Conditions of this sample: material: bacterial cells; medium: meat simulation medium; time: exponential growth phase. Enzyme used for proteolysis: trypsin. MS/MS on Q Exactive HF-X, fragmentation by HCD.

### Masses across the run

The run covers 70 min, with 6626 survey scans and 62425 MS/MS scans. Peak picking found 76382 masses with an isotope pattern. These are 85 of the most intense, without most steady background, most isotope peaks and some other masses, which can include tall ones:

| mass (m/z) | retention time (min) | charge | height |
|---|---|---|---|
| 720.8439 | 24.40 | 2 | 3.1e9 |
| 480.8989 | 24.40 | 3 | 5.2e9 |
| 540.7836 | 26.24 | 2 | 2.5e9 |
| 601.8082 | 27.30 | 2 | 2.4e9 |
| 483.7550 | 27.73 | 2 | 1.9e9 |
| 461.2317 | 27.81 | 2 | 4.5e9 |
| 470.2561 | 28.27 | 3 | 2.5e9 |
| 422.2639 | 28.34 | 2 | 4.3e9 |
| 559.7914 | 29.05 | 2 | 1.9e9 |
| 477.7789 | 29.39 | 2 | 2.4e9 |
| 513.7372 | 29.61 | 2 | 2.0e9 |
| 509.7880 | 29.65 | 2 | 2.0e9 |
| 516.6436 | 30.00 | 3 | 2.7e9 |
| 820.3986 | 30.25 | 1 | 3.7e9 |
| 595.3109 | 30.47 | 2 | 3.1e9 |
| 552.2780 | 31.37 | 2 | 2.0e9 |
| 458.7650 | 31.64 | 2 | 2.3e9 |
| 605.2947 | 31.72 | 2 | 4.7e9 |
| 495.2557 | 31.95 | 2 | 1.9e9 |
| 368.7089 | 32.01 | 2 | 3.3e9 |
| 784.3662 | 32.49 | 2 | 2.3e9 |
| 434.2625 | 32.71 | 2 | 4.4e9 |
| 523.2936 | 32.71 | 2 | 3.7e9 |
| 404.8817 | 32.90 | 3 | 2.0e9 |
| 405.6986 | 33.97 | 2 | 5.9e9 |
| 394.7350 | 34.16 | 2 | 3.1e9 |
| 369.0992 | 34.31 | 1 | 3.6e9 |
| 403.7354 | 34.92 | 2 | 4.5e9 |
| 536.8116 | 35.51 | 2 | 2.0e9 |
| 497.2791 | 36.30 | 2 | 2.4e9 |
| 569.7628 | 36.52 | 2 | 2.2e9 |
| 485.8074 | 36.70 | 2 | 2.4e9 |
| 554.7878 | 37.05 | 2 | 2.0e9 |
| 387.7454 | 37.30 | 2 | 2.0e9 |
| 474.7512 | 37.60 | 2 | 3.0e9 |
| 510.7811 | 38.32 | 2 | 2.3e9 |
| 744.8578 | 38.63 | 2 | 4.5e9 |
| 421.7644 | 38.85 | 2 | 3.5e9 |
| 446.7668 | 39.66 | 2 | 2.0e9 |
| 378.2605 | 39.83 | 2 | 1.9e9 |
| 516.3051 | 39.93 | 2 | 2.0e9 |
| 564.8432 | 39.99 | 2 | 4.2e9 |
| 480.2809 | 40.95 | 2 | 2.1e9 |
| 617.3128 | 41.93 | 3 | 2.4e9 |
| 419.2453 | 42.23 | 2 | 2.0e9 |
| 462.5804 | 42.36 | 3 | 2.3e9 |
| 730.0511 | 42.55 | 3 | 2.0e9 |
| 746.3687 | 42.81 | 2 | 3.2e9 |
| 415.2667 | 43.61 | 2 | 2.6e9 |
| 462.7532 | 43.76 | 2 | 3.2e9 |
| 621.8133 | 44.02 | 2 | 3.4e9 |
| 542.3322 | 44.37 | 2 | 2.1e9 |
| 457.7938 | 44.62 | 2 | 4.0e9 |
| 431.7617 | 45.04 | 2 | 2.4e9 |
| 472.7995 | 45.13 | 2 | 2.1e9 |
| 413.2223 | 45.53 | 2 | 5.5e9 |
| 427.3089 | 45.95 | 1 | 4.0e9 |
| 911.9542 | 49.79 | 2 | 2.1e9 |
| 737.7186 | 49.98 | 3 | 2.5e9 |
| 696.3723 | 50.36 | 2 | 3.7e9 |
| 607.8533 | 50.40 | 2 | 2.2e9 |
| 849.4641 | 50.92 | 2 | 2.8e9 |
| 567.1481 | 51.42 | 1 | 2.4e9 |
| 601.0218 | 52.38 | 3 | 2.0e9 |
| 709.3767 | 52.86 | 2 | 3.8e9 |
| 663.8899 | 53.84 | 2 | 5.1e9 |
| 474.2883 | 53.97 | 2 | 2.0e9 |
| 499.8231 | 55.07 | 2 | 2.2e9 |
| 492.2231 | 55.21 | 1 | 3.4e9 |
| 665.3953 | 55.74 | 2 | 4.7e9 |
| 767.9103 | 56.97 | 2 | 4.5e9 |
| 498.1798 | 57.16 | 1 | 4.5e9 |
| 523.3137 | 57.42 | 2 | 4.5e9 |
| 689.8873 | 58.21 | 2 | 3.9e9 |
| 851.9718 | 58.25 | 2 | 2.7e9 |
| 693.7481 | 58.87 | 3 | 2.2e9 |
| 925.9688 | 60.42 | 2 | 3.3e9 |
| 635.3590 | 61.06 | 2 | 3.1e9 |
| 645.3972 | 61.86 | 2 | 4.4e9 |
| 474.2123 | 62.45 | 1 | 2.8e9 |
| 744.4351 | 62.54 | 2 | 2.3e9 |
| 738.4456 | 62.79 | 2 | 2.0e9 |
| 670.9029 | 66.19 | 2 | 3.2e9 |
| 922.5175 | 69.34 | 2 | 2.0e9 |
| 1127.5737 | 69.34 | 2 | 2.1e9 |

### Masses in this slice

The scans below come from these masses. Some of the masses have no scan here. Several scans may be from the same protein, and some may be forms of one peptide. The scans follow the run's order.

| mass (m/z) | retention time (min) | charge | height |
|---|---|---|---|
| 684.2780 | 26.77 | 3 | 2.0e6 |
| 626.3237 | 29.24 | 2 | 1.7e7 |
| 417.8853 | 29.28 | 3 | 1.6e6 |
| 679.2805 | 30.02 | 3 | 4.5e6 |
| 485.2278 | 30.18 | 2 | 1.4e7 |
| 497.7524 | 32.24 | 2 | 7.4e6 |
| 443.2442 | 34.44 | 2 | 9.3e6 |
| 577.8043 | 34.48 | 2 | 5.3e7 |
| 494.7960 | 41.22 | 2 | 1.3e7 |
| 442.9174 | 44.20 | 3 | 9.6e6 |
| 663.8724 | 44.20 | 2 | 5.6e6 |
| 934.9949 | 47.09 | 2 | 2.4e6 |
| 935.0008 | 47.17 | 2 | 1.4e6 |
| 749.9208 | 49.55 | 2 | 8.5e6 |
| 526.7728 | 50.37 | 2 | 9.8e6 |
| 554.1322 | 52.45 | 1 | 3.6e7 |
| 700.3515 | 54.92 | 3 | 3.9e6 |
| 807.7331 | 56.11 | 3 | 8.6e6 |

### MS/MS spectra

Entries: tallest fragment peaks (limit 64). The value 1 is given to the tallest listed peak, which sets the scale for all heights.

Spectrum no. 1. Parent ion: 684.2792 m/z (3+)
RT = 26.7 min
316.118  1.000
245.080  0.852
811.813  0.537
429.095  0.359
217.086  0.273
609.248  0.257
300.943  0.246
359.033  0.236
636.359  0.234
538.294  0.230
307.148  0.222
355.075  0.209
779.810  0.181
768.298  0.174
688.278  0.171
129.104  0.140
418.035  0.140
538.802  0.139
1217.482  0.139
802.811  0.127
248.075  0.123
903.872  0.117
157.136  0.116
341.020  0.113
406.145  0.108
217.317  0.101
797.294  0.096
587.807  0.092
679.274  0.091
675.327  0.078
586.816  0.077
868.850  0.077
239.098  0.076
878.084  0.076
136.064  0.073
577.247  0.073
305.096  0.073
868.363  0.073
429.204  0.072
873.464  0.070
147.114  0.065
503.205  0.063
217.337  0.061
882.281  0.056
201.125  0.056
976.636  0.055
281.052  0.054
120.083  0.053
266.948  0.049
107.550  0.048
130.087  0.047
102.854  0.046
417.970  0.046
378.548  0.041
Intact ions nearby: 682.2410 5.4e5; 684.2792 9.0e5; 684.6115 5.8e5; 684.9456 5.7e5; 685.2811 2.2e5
Fragment matches: 147.114 y_1; 307.148 y_2; 797.294 y_7; 503.205 y_9^2; 1217.482 y_11; 609.248 y_11^2; 688.278 y_13^2; 768.298 y_14^2; 811.813 y_15^2; 868.363 y_16^2; 903.872 y_17^2; 245.080 b_2; 316.118 b_3; 429.204 b_4; 129.104 y_1-H2O; 130.087 y_1-NH3; 577.247 y_11-CH4SO^2; 679.274 y_13-H2O^2; 779.810 y_15-CH4SO^2; 802.811 y_15-H2O^2; 217.086 a_2; 201.125 internal IS; 248.075 internal SC[+57.0215]; 305.096 internal SC[+57.0215]G; 406.145 internal SC[+57.0215]GT
Top hit: DEAISC[+57.0215]GTPDAHGGNM[+15.9949]DC[+57.0215]K
Certainty: confident, 99%
Source protein: Acetamidase/formamidase family protein (RAK27_07005, A0AAW9JT11)

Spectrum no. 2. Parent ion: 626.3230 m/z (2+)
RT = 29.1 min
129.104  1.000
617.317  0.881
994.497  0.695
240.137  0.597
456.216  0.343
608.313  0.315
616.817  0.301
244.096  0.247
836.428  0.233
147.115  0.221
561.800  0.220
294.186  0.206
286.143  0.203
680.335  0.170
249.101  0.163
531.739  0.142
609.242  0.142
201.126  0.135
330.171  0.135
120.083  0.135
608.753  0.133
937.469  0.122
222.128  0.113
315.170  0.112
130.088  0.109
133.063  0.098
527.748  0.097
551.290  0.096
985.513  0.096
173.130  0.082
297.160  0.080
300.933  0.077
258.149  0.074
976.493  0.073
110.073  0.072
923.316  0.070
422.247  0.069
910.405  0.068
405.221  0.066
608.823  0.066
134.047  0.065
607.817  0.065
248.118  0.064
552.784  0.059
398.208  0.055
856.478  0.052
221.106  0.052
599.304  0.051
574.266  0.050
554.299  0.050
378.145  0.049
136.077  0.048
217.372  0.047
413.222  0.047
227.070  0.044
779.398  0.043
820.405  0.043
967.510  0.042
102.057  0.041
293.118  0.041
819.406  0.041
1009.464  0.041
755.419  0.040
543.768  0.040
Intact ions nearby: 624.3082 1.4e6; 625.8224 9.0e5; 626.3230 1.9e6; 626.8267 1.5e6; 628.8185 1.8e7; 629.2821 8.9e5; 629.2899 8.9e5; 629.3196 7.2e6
Fragment matches: 147.115 y_1; 294.186 y_2; 422.247 y_3; 551.290 y_4; 680.335 y_5; 779.398 y_6; 836.428 y_7; 937.469 y_8; 994.497 y_9; 561.800 y_10^2; 258.149 b_2; 315.170 b_3; 129.104 y_1-H2O; 130.088 y_1-NH3; 405.221 y_3-NH3; 819.406 y_7-NH3; 976.493 y_9-H2O; 240.137 b_2-H2O; 297.160 b_3-H2O; 398.208 b_4-H2O; 456.216 b_5-NH3; 554.299 b_6-H2O; 102.057 a_1; 617.317 p-H2O^2; 286.143 internal GVE; 120.083 immonium F; 820.405 y_7-NH3 isotope
Top hit: EKGTGVEEQFK
Certainty: confident, 99%
Source protein: MBL fold metallo-hydrolase (RAK27_14340, A0AAW9K7U0)

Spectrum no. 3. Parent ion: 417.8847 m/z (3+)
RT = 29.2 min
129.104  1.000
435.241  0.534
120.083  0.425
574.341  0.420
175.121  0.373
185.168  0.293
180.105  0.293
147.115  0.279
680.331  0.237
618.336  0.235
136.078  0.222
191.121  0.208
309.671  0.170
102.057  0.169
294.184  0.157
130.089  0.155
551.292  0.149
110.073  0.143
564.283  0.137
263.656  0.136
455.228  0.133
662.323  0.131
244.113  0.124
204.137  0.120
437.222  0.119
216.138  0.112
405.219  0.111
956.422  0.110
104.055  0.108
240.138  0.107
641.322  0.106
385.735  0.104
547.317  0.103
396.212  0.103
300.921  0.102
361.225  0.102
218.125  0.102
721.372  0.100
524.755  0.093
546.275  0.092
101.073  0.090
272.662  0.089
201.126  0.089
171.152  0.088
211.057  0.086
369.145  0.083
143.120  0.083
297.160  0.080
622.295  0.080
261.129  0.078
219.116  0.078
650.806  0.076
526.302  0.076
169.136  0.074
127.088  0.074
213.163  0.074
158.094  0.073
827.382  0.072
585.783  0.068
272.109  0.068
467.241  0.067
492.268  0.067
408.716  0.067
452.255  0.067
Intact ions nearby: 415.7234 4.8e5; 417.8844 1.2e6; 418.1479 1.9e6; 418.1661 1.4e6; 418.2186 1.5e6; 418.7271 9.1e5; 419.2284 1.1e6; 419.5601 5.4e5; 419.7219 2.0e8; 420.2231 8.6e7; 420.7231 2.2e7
The same neutral mass as scan 2, in a different charge state and at about the same time. The peaks in common include that scan's y_1, y_2, y_4 and y_5.
Fragment matches: 147.115 y_1; 294.184 y_2; 551.292 y_4; 680.331 y_5; 405.219 y_3-NH3; 662.323 y_5-H2O; 240.138 b_2-H2O; 297.160 b_3-H2O; 455.228 b_5-H2O; 102.057 a_1; 120.083 immonium F
Top hit: EKGTGVEEQFK
Certainty: fairly confident, 90%
Source protein: MBL fold metallo-hydrolase (RAK27_14340, A0AAW9K7U0)

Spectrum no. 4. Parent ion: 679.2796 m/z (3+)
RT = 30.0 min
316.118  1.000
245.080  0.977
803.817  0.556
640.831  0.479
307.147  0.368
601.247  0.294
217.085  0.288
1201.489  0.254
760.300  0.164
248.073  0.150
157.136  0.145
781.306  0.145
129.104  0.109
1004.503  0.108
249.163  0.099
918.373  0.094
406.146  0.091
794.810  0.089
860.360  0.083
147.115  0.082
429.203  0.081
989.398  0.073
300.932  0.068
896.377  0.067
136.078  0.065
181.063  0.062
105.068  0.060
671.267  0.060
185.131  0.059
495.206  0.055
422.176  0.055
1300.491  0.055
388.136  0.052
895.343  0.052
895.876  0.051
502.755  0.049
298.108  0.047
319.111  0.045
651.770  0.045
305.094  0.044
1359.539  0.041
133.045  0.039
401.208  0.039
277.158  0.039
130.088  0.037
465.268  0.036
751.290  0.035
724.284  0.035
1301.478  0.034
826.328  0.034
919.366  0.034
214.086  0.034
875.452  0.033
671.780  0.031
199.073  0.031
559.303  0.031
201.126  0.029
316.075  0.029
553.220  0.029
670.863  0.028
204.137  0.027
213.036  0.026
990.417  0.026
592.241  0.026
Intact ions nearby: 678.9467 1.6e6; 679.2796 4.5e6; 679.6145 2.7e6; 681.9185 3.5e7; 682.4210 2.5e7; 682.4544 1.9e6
Fragment matches: 147.115 y_1; 307.147 y_2; 422.176 y_3; 553.220 y_4; 724.284 y_6; 781.306 y_7; 918.373 y_8; 989.398 y_9; 495.206 y_9^2; 1201.489 y_11; 601.247 y_11^2; 651.770 y_12^2; 760.300 y_14^2; 803.817 y_15^2; 860.360 y_16^2; 895.876 y_17^2; 245.080 b_2; 316.118 b_3; 429.203 b_4; 129.104 y_1-H2O; 130.088 y_1-NH3; 592.241 y_11-H2O^2; 751.290 y_14-H2O^2; 794.810 y_15-H2O^2; 298.108 b_3-H2O; 217.085 a_2; 401.208 a_4; 157.136 internal AI-CO; 185.131 internal AI; 201.126 internal IS; 248.073 internal SC[+57.0215]; 305.094 internal SC[+57.0215]G; 319.111 internal C[+57.0215]GT; 406.146 internal SC[+57.0215]GT; 133.045 immonium C(cam); 896.377 y_17^2 isotope
Top hit: DEAISC[+57.0215]GTPDAHGGNMDC[+57.0215]K selected as M+1
Certainty: confident, 99%
Source protein: Acetamidase/formamidase family protein (RAK27_07005, A0AAW9JT11)

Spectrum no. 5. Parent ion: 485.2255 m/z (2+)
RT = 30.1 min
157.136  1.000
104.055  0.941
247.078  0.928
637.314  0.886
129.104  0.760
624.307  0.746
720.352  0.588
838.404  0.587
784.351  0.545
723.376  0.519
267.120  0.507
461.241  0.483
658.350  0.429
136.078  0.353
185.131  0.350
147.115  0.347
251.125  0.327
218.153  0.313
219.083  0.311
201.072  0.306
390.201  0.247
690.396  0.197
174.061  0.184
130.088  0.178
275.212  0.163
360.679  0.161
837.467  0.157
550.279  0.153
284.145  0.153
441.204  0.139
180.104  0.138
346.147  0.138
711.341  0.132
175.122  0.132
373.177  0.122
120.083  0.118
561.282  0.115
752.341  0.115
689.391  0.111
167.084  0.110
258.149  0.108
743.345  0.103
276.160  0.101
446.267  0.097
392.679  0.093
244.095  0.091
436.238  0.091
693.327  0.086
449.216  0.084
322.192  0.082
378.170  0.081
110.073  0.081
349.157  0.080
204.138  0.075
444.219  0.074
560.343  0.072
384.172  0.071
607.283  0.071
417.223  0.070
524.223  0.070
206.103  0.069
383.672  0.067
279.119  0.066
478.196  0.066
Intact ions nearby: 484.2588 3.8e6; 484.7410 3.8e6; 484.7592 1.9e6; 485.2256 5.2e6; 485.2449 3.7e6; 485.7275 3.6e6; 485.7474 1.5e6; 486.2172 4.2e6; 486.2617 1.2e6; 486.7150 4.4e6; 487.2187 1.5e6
Fragment matches: 147.115 y_1; 276.160 y_2; 390.201 y_3; 461.241 y_4; 624.307 y_5; 723.376 y_6; 838.404 y_7; 247.078 b_2; 346.147 b_3; 129.104 y_1-H2O; 130.088 y_1-NH3; 258.149 y_2-H2O; 373.177 y_3-NH3; 444.219 y_4-NH3; 607.283 y_5-NH3; 219.083 a_2; 349.157 internal YAN; 378.170 internal DVY; 478.196 internal YANE; 104.055 immonium M; 136.078 immonium Y
Top hit: MDVYANEK
Certainty: confident, 99%
Source protein: MBL fold metallo-hydrolase (RAK27_14340, A0AAW9K7U0)
Further peaks fit a co-eluting peptide: ALM[+15.9949]SNNFR, 2+, precursor 484.74. Ions: 175.122 y_1; 185.131 b_2; 322.192 y_2; 436.238 y_3; 550.279 y_4; 637.314 y_5; 784.351 y_6

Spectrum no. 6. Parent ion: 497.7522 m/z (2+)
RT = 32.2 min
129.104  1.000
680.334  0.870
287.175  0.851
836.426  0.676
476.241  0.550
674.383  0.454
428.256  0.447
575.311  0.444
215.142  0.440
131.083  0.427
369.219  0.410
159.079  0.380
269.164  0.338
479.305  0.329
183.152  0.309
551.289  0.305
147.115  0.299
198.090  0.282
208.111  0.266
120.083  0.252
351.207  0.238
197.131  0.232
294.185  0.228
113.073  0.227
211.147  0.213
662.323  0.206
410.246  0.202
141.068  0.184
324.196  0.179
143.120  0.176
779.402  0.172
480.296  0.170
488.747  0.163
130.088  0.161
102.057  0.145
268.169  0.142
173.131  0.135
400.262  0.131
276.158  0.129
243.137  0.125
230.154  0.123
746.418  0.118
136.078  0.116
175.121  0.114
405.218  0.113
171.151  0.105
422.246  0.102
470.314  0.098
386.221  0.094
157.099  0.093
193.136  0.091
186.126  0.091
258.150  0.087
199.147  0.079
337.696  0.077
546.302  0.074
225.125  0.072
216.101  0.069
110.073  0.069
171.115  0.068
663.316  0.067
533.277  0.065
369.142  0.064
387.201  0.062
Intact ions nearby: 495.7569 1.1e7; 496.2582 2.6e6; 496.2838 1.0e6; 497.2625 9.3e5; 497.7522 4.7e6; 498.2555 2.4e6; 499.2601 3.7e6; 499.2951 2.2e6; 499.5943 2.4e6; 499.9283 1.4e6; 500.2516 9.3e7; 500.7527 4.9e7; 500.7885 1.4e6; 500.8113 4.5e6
Compared with scan 2, this peptide measures about 257.14 Da lighter. Recurring here: scan 2's y_1, y_2, y_3, y_4, y_5, y_6 and y_7.
Fragment matches: 147.115 y_1; 294.185 y_2; 422.246 y_3; 551.289 y_4; 680.334 y_5; 779.402 y_6; 836.426 y_7; 159.079 b_2; 216.101 b_3; 129.104 y_1-H2O; 130.088 y_1-NH3; 405.218 y_3-NH3; 533.277 y_4-H2O; 662.323 y_5-H2O; 141.068 b_2-H2O; 198.090 b_3-H2O; 131.083 a_2; 488.747 p-H2O^2; 258.150 internal TGV; 102.057 immonium E; 120.083 immonium F
Top hit: GTGVEEQFK
Certainty: confident, 99%
Source protein: MBL fold metallo-hydrolase (RAK27_14340, A0AAW9K7U0)

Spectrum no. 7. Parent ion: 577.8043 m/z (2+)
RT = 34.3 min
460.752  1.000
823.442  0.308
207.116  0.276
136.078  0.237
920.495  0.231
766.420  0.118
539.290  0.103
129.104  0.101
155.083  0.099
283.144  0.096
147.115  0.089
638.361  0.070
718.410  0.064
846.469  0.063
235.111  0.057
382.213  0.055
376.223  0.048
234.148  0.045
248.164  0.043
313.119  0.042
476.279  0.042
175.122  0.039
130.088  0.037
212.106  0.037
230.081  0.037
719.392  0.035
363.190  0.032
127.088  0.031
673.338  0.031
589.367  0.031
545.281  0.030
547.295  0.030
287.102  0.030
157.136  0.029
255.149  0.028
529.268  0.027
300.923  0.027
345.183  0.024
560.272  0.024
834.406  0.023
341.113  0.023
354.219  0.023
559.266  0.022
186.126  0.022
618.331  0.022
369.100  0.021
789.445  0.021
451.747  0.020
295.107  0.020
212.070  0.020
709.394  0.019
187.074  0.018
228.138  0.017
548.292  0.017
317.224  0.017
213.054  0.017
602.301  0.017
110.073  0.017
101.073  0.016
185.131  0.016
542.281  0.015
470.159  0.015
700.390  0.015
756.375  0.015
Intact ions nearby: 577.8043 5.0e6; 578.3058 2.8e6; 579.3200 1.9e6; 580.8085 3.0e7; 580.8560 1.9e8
Fragment matches: none made
Top hit: no confident match

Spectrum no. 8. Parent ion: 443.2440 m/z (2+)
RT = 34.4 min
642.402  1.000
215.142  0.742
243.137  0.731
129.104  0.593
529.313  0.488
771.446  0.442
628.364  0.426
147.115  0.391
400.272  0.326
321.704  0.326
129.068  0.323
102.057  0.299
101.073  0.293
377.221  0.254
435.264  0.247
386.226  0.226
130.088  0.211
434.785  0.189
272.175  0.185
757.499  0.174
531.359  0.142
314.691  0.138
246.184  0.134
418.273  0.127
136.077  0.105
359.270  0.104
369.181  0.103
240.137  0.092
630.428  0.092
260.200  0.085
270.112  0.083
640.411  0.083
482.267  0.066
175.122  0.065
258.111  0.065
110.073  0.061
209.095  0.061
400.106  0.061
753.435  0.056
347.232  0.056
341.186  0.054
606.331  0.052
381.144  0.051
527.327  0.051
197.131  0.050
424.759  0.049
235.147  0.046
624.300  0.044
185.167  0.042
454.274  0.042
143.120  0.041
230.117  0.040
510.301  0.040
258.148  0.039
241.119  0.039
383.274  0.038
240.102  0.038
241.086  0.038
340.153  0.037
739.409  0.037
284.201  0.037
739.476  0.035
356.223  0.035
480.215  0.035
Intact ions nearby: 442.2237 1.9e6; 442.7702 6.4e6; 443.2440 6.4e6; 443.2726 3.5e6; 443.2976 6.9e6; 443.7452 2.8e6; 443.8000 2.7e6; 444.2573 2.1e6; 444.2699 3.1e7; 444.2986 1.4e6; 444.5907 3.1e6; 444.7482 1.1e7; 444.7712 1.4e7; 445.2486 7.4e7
Fragment matches: 147.115 y_1; 260.200 y_2; 359.270 y_3; 314.691 y_6^2; 129.068 b_2; 258.111 b_3; 129.104 y_1-H2O; 130.088 y_1-NH3; 739.409 y_7-H2O; 240.102 b_3-H2O; 101.073 a_2; 230.117 a_3; 270.112 internal PGD; 369.181 internal PGDV; 482.267 internal PGDVL; 102.057 immonium E
Top hit: GAEPGDVLK
Certainty: leaning, 80%
Source protein: Acetamidase/formamidase family protein (RAK27_07005, A0AAW9JT11), if the peptide is right
Further peaks fit a co-eluting peptide: IEIEKPR, 2+, precursor 442.77. Ions: 175.122 y_1; 243.137 b_2; 272.175 y_2; 356.223 b_3; 400.272 y_3; 529.313 y_4; 642.402 y_5; 771.446 y_6

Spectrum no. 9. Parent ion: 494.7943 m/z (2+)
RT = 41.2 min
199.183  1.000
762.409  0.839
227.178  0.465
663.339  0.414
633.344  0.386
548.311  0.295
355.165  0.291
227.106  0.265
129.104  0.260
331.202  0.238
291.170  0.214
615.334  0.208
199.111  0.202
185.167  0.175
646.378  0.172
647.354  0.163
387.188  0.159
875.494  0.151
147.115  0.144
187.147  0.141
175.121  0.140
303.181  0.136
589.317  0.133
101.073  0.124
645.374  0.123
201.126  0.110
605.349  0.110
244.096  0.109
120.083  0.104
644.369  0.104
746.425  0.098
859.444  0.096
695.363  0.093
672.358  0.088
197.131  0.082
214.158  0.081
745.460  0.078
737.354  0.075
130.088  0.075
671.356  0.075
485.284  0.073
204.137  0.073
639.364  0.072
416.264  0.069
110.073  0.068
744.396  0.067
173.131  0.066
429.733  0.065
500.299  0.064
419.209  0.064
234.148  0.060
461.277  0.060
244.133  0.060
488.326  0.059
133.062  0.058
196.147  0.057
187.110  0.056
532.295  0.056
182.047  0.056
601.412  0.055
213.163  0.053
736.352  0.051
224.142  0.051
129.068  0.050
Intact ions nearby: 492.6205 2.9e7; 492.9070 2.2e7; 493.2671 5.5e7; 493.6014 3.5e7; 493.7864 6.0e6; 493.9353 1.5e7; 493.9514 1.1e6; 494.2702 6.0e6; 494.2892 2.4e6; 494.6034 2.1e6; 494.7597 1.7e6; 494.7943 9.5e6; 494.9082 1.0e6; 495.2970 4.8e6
Fragment matches: 147.115 y_1; 204.137 y_2; 291.170 y_3; 461.277 y_5; 548.311 y_6; 663.339 y_7; 762.409 y_8; 875.494 y_9; 227.178 b_2; 129.104 y_1-H2O; 130.088 y_1-NH3; 187.110 y_2-NH3; 744.396 y_8-H2O; 429.733 y_9-NH3^2; 199.183 a_2; 173.131 internal LS-CO; 185.167 internal LV-CO; 201.126 internal LS; 213.163 internal LV
Top hit: LLVDSGLSGK
Certainty: confident, 99%
Source protein: MBL fold metallo-hydrolase (RAK27_14340, A0AAW9K7U0)

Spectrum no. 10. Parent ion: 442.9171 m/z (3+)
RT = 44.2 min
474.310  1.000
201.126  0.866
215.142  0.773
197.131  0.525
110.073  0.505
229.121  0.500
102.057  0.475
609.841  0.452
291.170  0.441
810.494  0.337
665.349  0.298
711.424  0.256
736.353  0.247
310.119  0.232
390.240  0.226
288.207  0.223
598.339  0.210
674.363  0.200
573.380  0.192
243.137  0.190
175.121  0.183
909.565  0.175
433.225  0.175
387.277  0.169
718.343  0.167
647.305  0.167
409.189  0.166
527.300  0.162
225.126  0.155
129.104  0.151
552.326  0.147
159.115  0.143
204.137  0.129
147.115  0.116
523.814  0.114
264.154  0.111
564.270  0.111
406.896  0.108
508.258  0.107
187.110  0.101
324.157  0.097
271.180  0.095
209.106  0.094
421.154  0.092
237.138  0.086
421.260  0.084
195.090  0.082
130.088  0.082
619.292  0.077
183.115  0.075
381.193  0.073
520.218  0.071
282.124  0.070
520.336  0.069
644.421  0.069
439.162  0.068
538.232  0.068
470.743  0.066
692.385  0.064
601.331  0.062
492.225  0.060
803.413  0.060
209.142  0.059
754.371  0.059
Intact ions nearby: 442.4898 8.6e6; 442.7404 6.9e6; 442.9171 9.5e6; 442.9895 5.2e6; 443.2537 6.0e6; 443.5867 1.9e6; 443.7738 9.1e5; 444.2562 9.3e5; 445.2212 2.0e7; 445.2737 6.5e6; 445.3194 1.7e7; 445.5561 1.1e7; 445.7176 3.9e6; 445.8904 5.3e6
Fragment matches: 175.121 y_1; 288.207 y_2; 387.277 y_3; 474.310 y_4; 573.380 y_5; 644.421 y_6; 243.137 b_2; 754.371 b_7; 470.743 b_9^2; 271.180 y_2-NH3; 225.126 b_2-H2O; 433.225 b_4-H2O; 564.270 b_5-H2O; 736.353 b_7-H2O; 102.057 a_1; 215.142 a_2; 110.073 immonium H
Top hit: ELAHMTAVSVLR
Certainty: confident, 99%
Source protein: MBL fold metallo-hydrolase (RAK27_14340, A0AAW9K7U0)

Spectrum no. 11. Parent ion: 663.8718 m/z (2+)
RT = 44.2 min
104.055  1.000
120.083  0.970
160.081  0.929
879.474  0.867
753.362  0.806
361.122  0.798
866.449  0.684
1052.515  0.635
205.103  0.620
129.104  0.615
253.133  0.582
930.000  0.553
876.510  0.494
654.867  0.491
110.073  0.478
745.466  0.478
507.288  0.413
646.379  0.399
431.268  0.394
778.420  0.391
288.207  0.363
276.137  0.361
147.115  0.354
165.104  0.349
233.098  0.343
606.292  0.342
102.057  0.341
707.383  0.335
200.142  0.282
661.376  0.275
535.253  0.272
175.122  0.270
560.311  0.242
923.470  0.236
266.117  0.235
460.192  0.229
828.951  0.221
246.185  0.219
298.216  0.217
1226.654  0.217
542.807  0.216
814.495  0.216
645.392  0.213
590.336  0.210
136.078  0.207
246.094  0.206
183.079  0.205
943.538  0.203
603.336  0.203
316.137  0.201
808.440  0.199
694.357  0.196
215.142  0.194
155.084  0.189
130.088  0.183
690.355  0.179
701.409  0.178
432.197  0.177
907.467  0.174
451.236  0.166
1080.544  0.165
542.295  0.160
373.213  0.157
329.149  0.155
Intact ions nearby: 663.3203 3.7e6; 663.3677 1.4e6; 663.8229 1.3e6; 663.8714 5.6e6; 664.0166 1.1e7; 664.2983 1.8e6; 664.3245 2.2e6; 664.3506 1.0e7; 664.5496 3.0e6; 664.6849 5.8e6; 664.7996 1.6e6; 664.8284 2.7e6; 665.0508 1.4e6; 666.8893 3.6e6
Fragment matches: 175.122 y_1; 288.207 y_2; 745.466 y_7; 876.510 y_8; 507.288 y_9^2; 542.807 y_10^2; 451.236 b_4; 102.057 a_1; 215.142 a_2; 654.867 p-H2O^2; 104.055 immonium M; 110.073 immonium H
Top hit: ELAHMTAVSVLR
Certainty: confident, 99%
Source protein: MBL fold metallo-hydrolase (RAK27_14340, A0AAW9K7U0)
Further peaks fit a co-eluting peptide: MTTLRPPTNAEAFEGQVK, 3+, precursor 664.02. Ions: 147.115 y_1; 233.098 b_2; 246.185 y_2; 431.268 y_4; 560.311 y_5; 603.336 b_5; 707.383 y_6; 778.420 y_7; 907.467 y_8

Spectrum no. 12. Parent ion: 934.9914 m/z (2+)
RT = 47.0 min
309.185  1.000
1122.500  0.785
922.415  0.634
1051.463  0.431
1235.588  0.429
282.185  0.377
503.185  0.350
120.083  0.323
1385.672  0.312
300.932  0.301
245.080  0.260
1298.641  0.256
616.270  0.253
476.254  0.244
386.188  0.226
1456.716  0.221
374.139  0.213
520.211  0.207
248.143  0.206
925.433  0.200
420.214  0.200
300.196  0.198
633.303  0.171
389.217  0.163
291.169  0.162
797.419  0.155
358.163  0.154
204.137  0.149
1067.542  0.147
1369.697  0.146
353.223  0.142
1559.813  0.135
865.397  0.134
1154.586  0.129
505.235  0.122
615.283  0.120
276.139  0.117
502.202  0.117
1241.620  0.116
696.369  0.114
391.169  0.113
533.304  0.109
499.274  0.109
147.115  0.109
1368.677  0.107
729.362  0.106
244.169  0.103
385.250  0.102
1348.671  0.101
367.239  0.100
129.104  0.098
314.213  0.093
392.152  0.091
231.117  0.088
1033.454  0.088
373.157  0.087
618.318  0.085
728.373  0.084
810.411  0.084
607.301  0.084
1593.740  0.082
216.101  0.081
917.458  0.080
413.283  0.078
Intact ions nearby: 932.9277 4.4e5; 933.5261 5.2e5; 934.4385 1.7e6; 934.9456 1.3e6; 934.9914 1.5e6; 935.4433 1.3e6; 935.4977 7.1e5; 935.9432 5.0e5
Fragment matches: 147.115 y_1; 204.137 y_2; 291.169 y_3; 420.214 y_4; 533.304 y_5; 696.369 y_6; 797.419 y_7; 1067.542 y_10; 1154.586 y_11; 1241.620 y_12; 1298.641 y_13; 1385.672 y_14; 1456.716 y_15; 300.196 b_3; 413.283 b_4; 129.104 y_1-H2O; 282.185 b_3-H2O; 216.101 internal ASG; 314.213 internal SIL; 385.250 internal SILA
Top hit: VSILASGSSGNVTYIESGK
Certainty: fairly confident, 90%
Source protein: MBL fold metallo-hydrolase (RAK27_14340, A0AAW9K7U0)

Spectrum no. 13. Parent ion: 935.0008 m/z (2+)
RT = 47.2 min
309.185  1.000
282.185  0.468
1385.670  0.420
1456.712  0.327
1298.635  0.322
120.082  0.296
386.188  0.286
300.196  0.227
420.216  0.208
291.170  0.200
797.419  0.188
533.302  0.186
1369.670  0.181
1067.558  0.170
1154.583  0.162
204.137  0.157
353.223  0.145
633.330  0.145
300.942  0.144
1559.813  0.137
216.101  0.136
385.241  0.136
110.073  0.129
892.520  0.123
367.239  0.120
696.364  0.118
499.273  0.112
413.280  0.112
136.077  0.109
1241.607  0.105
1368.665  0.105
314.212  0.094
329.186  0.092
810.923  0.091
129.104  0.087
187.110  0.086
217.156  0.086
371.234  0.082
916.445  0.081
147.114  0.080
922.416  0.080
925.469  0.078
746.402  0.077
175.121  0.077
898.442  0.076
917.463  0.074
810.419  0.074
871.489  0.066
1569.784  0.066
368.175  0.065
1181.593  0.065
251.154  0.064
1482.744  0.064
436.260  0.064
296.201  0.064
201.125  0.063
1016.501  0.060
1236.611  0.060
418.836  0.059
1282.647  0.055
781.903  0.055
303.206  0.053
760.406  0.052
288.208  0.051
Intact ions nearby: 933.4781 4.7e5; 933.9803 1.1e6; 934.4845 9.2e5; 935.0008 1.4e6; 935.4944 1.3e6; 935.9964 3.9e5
Same precursor as scan 12 and at about the same time. Recurring here: that scan's y_6, y_7, y_10, y_11, y_12, y_13, y_14 and y_15.
Fragment matches: 147.114 y_1; 204.137 y_2; 291.170 y_3; 420.216 y_4; 533.302 y_5; 696.364 y_6; 797.419 y_7; 1067.558 y_10; 1154.583 y_11; 1241.607 y_12; 1298.635 y_13; 1385.670 y_14; 1456.712 y_15; 1569.784 y_16; 187.110 b_2; 300.196 b_3; 413.280 b_4; 129.104 y_1-H2O; 282.185 b_3-H2O; 216.101 internal ASG; 296.201 internal SIL-H2O; 314.212 internal SIL; 329.186 internal LASG; 136.077 immonium Y
Top hit: VSILASGSSGNVTYIESGK
Certainty: confident, 99%
Source protein: MBL fold metallo-hydrolase (RAK27_14340, A0AAW9K7U0)

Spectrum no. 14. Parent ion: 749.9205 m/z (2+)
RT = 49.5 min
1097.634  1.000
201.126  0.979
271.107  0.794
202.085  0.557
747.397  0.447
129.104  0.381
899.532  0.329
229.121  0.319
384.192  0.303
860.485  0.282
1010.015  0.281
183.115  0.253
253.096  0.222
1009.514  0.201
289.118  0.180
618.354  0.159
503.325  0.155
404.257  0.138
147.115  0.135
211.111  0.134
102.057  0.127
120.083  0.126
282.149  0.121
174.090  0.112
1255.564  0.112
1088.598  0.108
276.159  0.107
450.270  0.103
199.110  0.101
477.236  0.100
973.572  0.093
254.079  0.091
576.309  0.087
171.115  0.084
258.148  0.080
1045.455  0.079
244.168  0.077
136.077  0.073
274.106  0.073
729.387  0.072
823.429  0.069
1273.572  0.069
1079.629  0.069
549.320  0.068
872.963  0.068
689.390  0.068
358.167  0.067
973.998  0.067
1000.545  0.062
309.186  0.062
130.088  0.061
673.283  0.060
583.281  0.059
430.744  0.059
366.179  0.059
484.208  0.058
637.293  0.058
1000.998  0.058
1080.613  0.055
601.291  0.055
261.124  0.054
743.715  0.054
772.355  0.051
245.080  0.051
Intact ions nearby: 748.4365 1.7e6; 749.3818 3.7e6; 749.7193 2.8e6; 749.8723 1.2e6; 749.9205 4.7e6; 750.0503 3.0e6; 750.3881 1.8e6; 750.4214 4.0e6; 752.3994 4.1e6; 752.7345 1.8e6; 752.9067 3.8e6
Fragment matches: 147.115 y_1; 276.159 y_2; 477.236 y_4; 576.309 y_5; 689.390 y_6; 899.532 y_8; 450.270 y_8^2; 1097.634 y_10; 549.320 y_10^2; 202.085 b_2; 289.118 b_3; 129.104 y_1-H2O; 130.088 y_1-NH3; 258.148 y_2-H2O; 1079.629 y_10-H2O; 1080.613 y_10-NH3; 271.107 b_3-H2O; 384.192 b_4-H2O; 583.281 b_6-NH3; 174.090 a_2; 261.124 a_3; 171.115 internal PT-CO; 183.115 internal SL-H2O; 199.110 internal PT; 201.126 internal SL; 102.057 immonium E
Top hit: NSSLPTPLLVNSEK
Certainty: confident, 99%
Source protein: Acetamidase/formamidase family protein (RAK27_07005, A0AAW9JT11)

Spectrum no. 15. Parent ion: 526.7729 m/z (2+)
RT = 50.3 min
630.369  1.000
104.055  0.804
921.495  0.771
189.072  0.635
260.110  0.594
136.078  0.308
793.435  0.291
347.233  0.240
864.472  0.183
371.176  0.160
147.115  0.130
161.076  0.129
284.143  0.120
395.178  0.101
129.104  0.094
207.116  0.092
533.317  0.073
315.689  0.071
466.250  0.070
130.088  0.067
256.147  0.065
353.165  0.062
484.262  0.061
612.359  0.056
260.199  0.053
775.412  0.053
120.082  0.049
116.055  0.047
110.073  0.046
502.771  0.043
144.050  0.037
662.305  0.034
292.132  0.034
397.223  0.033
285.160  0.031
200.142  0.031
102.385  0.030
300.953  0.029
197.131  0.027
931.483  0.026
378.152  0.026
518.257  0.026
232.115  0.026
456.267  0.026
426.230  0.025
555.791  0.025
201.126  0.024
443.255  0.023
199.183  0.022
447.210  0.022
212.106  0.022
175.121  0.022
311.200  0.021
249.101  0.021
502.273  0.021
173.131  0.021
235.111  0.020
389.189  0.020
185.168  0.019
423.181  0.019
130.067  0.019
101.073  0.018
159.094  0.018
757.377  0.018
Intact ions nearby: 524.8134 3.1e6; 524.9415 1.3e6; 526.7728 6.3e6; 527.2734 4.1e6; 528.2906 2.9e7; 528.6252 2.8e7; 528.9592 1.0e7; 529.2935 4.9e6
Fragment matches: 147.115 y_1; 260.199 y_2; 347.233 y_3; 533.317 y_4; 630.369 y_5; 315.689 y_5^2; 793.435 y_6; 397.223 y_6^2; 864.472 y_7; 921.495 y_8; 189.072 b_2; 260.110 b_3; 129.104 y_1-H2O; 130.088 y_1-NH3; 612.359 y_5-H2O; 161.076 a_2; 232.115 a_3; 518.257 p-NH3^2; 173.131 internal SL-CO; 201.126 internal SL; 207.116 internal AY-CO; 235.111 internal AY; 256.147 internal PW-CO; 284.143 internal PW; 292.132 internal GAY; 353.165 internal PWS-H2O; 371.176 internal PWS; 389.189 internal GAYP; 447.210 internal YPW; 484.262 internal PWSL; 104.055 immonium M; 136.078 immonium Y; 159.094 immonium W
Top hit: MGAYPWSLK
Certainty: confident, 99%
Source protein: MBL fold metallo-hydrolase (RAK27_14340, A0AAW9K7U0)

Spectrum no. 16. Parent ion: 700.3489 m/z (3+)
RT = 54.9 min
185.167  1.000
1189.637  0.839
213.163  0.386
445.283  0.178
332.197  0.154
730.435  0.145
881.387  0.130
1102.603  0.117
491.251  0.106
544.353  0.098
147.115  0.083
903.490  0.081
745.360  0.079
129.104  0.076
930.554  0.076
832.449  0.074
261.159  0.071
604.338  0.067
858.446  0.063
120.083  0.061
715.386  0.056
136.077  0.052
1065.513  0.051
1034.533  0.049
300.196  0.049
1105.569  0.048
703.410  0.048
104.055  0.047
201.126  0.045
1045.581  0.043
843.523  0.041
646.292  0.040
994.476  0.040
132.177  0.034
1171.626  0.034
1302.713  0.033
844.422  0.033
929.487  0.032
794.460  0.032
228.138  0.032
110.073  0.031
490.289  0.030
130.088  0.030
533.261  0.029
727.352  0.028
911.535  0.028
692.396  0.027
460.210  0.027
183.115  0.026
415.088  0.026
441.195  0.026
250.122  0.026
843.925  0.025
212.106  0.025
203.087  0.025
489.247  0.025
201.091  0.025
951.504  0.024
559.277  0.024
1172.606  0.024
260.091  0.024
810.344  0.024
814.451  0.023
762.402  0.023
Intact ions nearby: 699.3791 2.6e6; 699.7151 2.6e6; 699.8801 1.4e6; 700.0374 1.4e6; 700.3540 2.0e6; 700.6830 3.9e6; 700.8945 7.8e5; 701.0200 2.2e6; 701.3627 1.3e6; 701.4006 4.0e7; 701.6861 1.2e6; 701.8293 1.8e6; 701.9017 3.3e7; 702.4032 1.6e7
Fragment matches: 147.115 y_1; 491.251 y_5; 604.338 y_6; 703.410 y_7; 832.449 y_8; 903.490 y_9; 1034.533 y_10; 1105.569 y_11; 810.344 b_8; 881.387 b_9; 441.195 b_9^2; 994.476 b_10; 1065.513 b_11; 533.261 b_11^2; 129.104 y_1-H2O; 130.088 y_1-NH3; 814.451 y_8-H2O; 843.925 y_17-H2O^2; 844.422 y_17-NH3^2; 104.055 immonium M; 110.073 immonium H
Top hit: GHLSNEDGAIAMAEVLGDATK
Certainty: confident, 99%
Source protein: MBL fold metallo-hydrolase (RAK27_14340, A0AAW9K7U0)

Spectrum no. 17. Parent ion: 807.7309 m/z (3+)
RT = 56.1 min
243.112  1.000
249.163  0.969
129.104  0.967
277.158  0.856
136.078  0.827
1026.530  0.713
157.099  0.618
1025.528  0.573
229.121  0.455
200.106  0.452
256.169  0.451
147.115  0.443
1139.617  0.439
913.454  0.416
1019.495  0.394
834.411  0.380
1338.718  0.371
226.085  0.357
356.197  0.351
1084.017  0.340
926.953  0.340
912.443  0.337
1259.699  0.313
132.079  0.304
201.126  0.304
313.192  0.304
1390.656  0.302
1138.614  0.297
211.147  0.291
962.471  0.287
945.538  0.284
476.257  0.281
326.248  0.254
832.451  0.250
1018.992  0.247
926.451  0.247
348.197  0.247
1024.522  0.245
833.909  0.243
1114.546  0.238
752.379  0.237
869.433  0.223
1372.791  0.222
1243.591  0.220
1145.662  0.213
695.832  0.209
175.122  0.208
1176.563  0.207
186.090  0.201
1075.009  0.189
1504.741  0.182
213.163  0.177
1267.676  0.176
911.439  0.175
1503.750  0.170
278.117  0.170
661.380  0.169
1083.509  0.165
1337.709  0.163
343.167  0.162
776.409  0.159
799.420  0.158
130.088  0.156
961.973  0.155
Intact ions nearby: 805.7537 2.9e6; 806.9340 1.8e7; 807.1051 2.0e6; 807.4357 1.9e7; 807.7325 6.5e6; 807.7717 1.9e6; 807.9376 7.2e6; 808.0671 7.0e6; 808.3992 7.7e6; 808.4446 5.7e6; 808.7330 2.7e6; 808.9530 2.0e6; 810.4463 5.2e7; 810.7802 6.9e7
Fragment matches: 175.122 y_1; 661.380 y_5; 776.409 y_6; 1114.546 y_9; 1243.591 y_10; 1390.656 y_11; 695.832 y_11^2; 1503.750 y_12; 752.379 y_12^2; 833.909 y_13^2; 869.433 y_14^2; 926.451 y_15^2; 961.973 y_16^2; 1018.992 y_17^2; 1083.509 y_18^2; 157.099 b_2; 256.169 b_3; 1075.009 y_18-NH3^2; 129.104 a_2; 343.167 internal VEN; 136.078 immonium Y; 834.411 y_13^2 isotope; 926.953 y_15^2 isotope; 962.471 y_16^2 isotope; 1019.495 y_17^2 isotope; 1084.017 y_18^2 isotope; 1504.741 y_12 isotope
Top hit: GVVENANAYLFESNHDLEMLR
Certainty: confident, 99%
Source protein: MBL fold metallo-hydrolase (RAK27_14340, A0AAW9K7U0)
Further peaks fit a co-eluting peptide: YLAQILEQNYMVK, 2+, precursor 806.94. Ions: 147.115 y_1; 277.158 b_2; 348.197 b_3; 476.257 b_4; 911.439 y_7; 1024.522 y_8

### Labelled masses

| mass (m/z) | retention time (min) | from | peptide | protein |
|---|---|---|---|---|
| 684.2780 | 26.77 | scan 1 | DEAISC[+57.0215]GTPDAHGGNM[+15.9949]DC[+57.0215]K | Acetamidase/formamidase family protein (A0AAW9JT11) |
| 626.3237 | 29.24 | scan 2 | EKGTGVEEQFK | MBL fold metallo-hydrolase (A0AAW9K7U0) |
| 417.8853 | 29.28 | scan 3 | EKGTGVEEQFK | MBL fold metallo-hydrolase (A0AAW9K7U0) |
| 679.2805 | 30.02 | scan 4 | DEAISC[+57.0215]GTPDAHGGNMDC[+57.0215]K selected as M+1 | Acetamidase/formamidase family protein (A0AAW9JT11) |
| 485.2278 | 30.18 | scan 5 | MDVYANEK | MBL fold metallo-hydrolase (A0AAW9K7U0) |
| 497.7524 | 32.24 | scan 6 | GTGVEEQFK | MBL fold metallo-hydrolase (A0AAW9K7U0) |
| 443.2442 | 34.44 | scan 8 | GAEPGDVLK (uncertain) | Acetamidase/formamidase family protein (A0AAW9JT11), if the peptide is right |
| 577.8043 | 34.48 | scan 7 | unlabelled | - |
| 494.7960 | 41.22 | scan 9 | LLVDSGLSGK | MBL fold metallo-hydrolase (A0AAW9K7U0) |
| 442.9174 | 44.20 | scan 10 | ELAHMTAVSVLR | MBL fold metallo-hydrolase (A0AAW9K7U0) |
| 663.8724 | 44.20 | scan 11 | ELAHMTAVSVLR | MBL fold metallo-hydrolase (A0AAW9K7U0) |
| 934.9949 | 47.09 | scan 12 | VSILASGSSGNVTYIESGK | MBL fold metallo-hydrolase (A0AAW9K7U0) |
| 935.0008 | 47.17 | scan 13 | VSILASGSSGNVTYIESGK | MBL fold metallo-hydrolase (A0AAW9K7U0) |
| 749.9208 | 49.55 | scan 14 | NSSLPTPLLVNSEK | Acetamidase/formamidase family protein (A0AAW9JT11) |
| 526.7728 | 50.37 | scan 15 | MGAYPWSLK | MBL fold metallo-hydrolase (A0AAW9K7U0) |
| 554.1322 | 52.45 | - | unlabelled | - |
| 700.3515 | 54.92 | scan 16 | GHLSNEDGAIAMAEVLGDATK | MBL fold metallo-hydrolase (A0AAW9K7U0) |
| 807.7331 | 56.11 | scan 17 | GVVENANAYLFESNHDLEMLR | MBL fold metallo-hydrolase (A0AAW9K7U0) |

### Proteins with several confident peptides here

- Scans 1, 4 and 14: 2 peptides of Acetamidase/formamidase family protein (RAK27_07005, A0AAW9JT11). These scans cover residues 141-159 and 212-225 of its 298 residues. Scan 8 may belong here too.
- Scans 2, 3, 5, 6, 9, 10, 11, 12, 13, 15, 16 and 17: 9 peptides of MBL fold metallo-hydrolase (RAK27_14340, A0AAW9K7U0). These scans cover residues 11-29, 32-41, 82-89, 161-190, 198-218 and 233-255 of its 270 residues.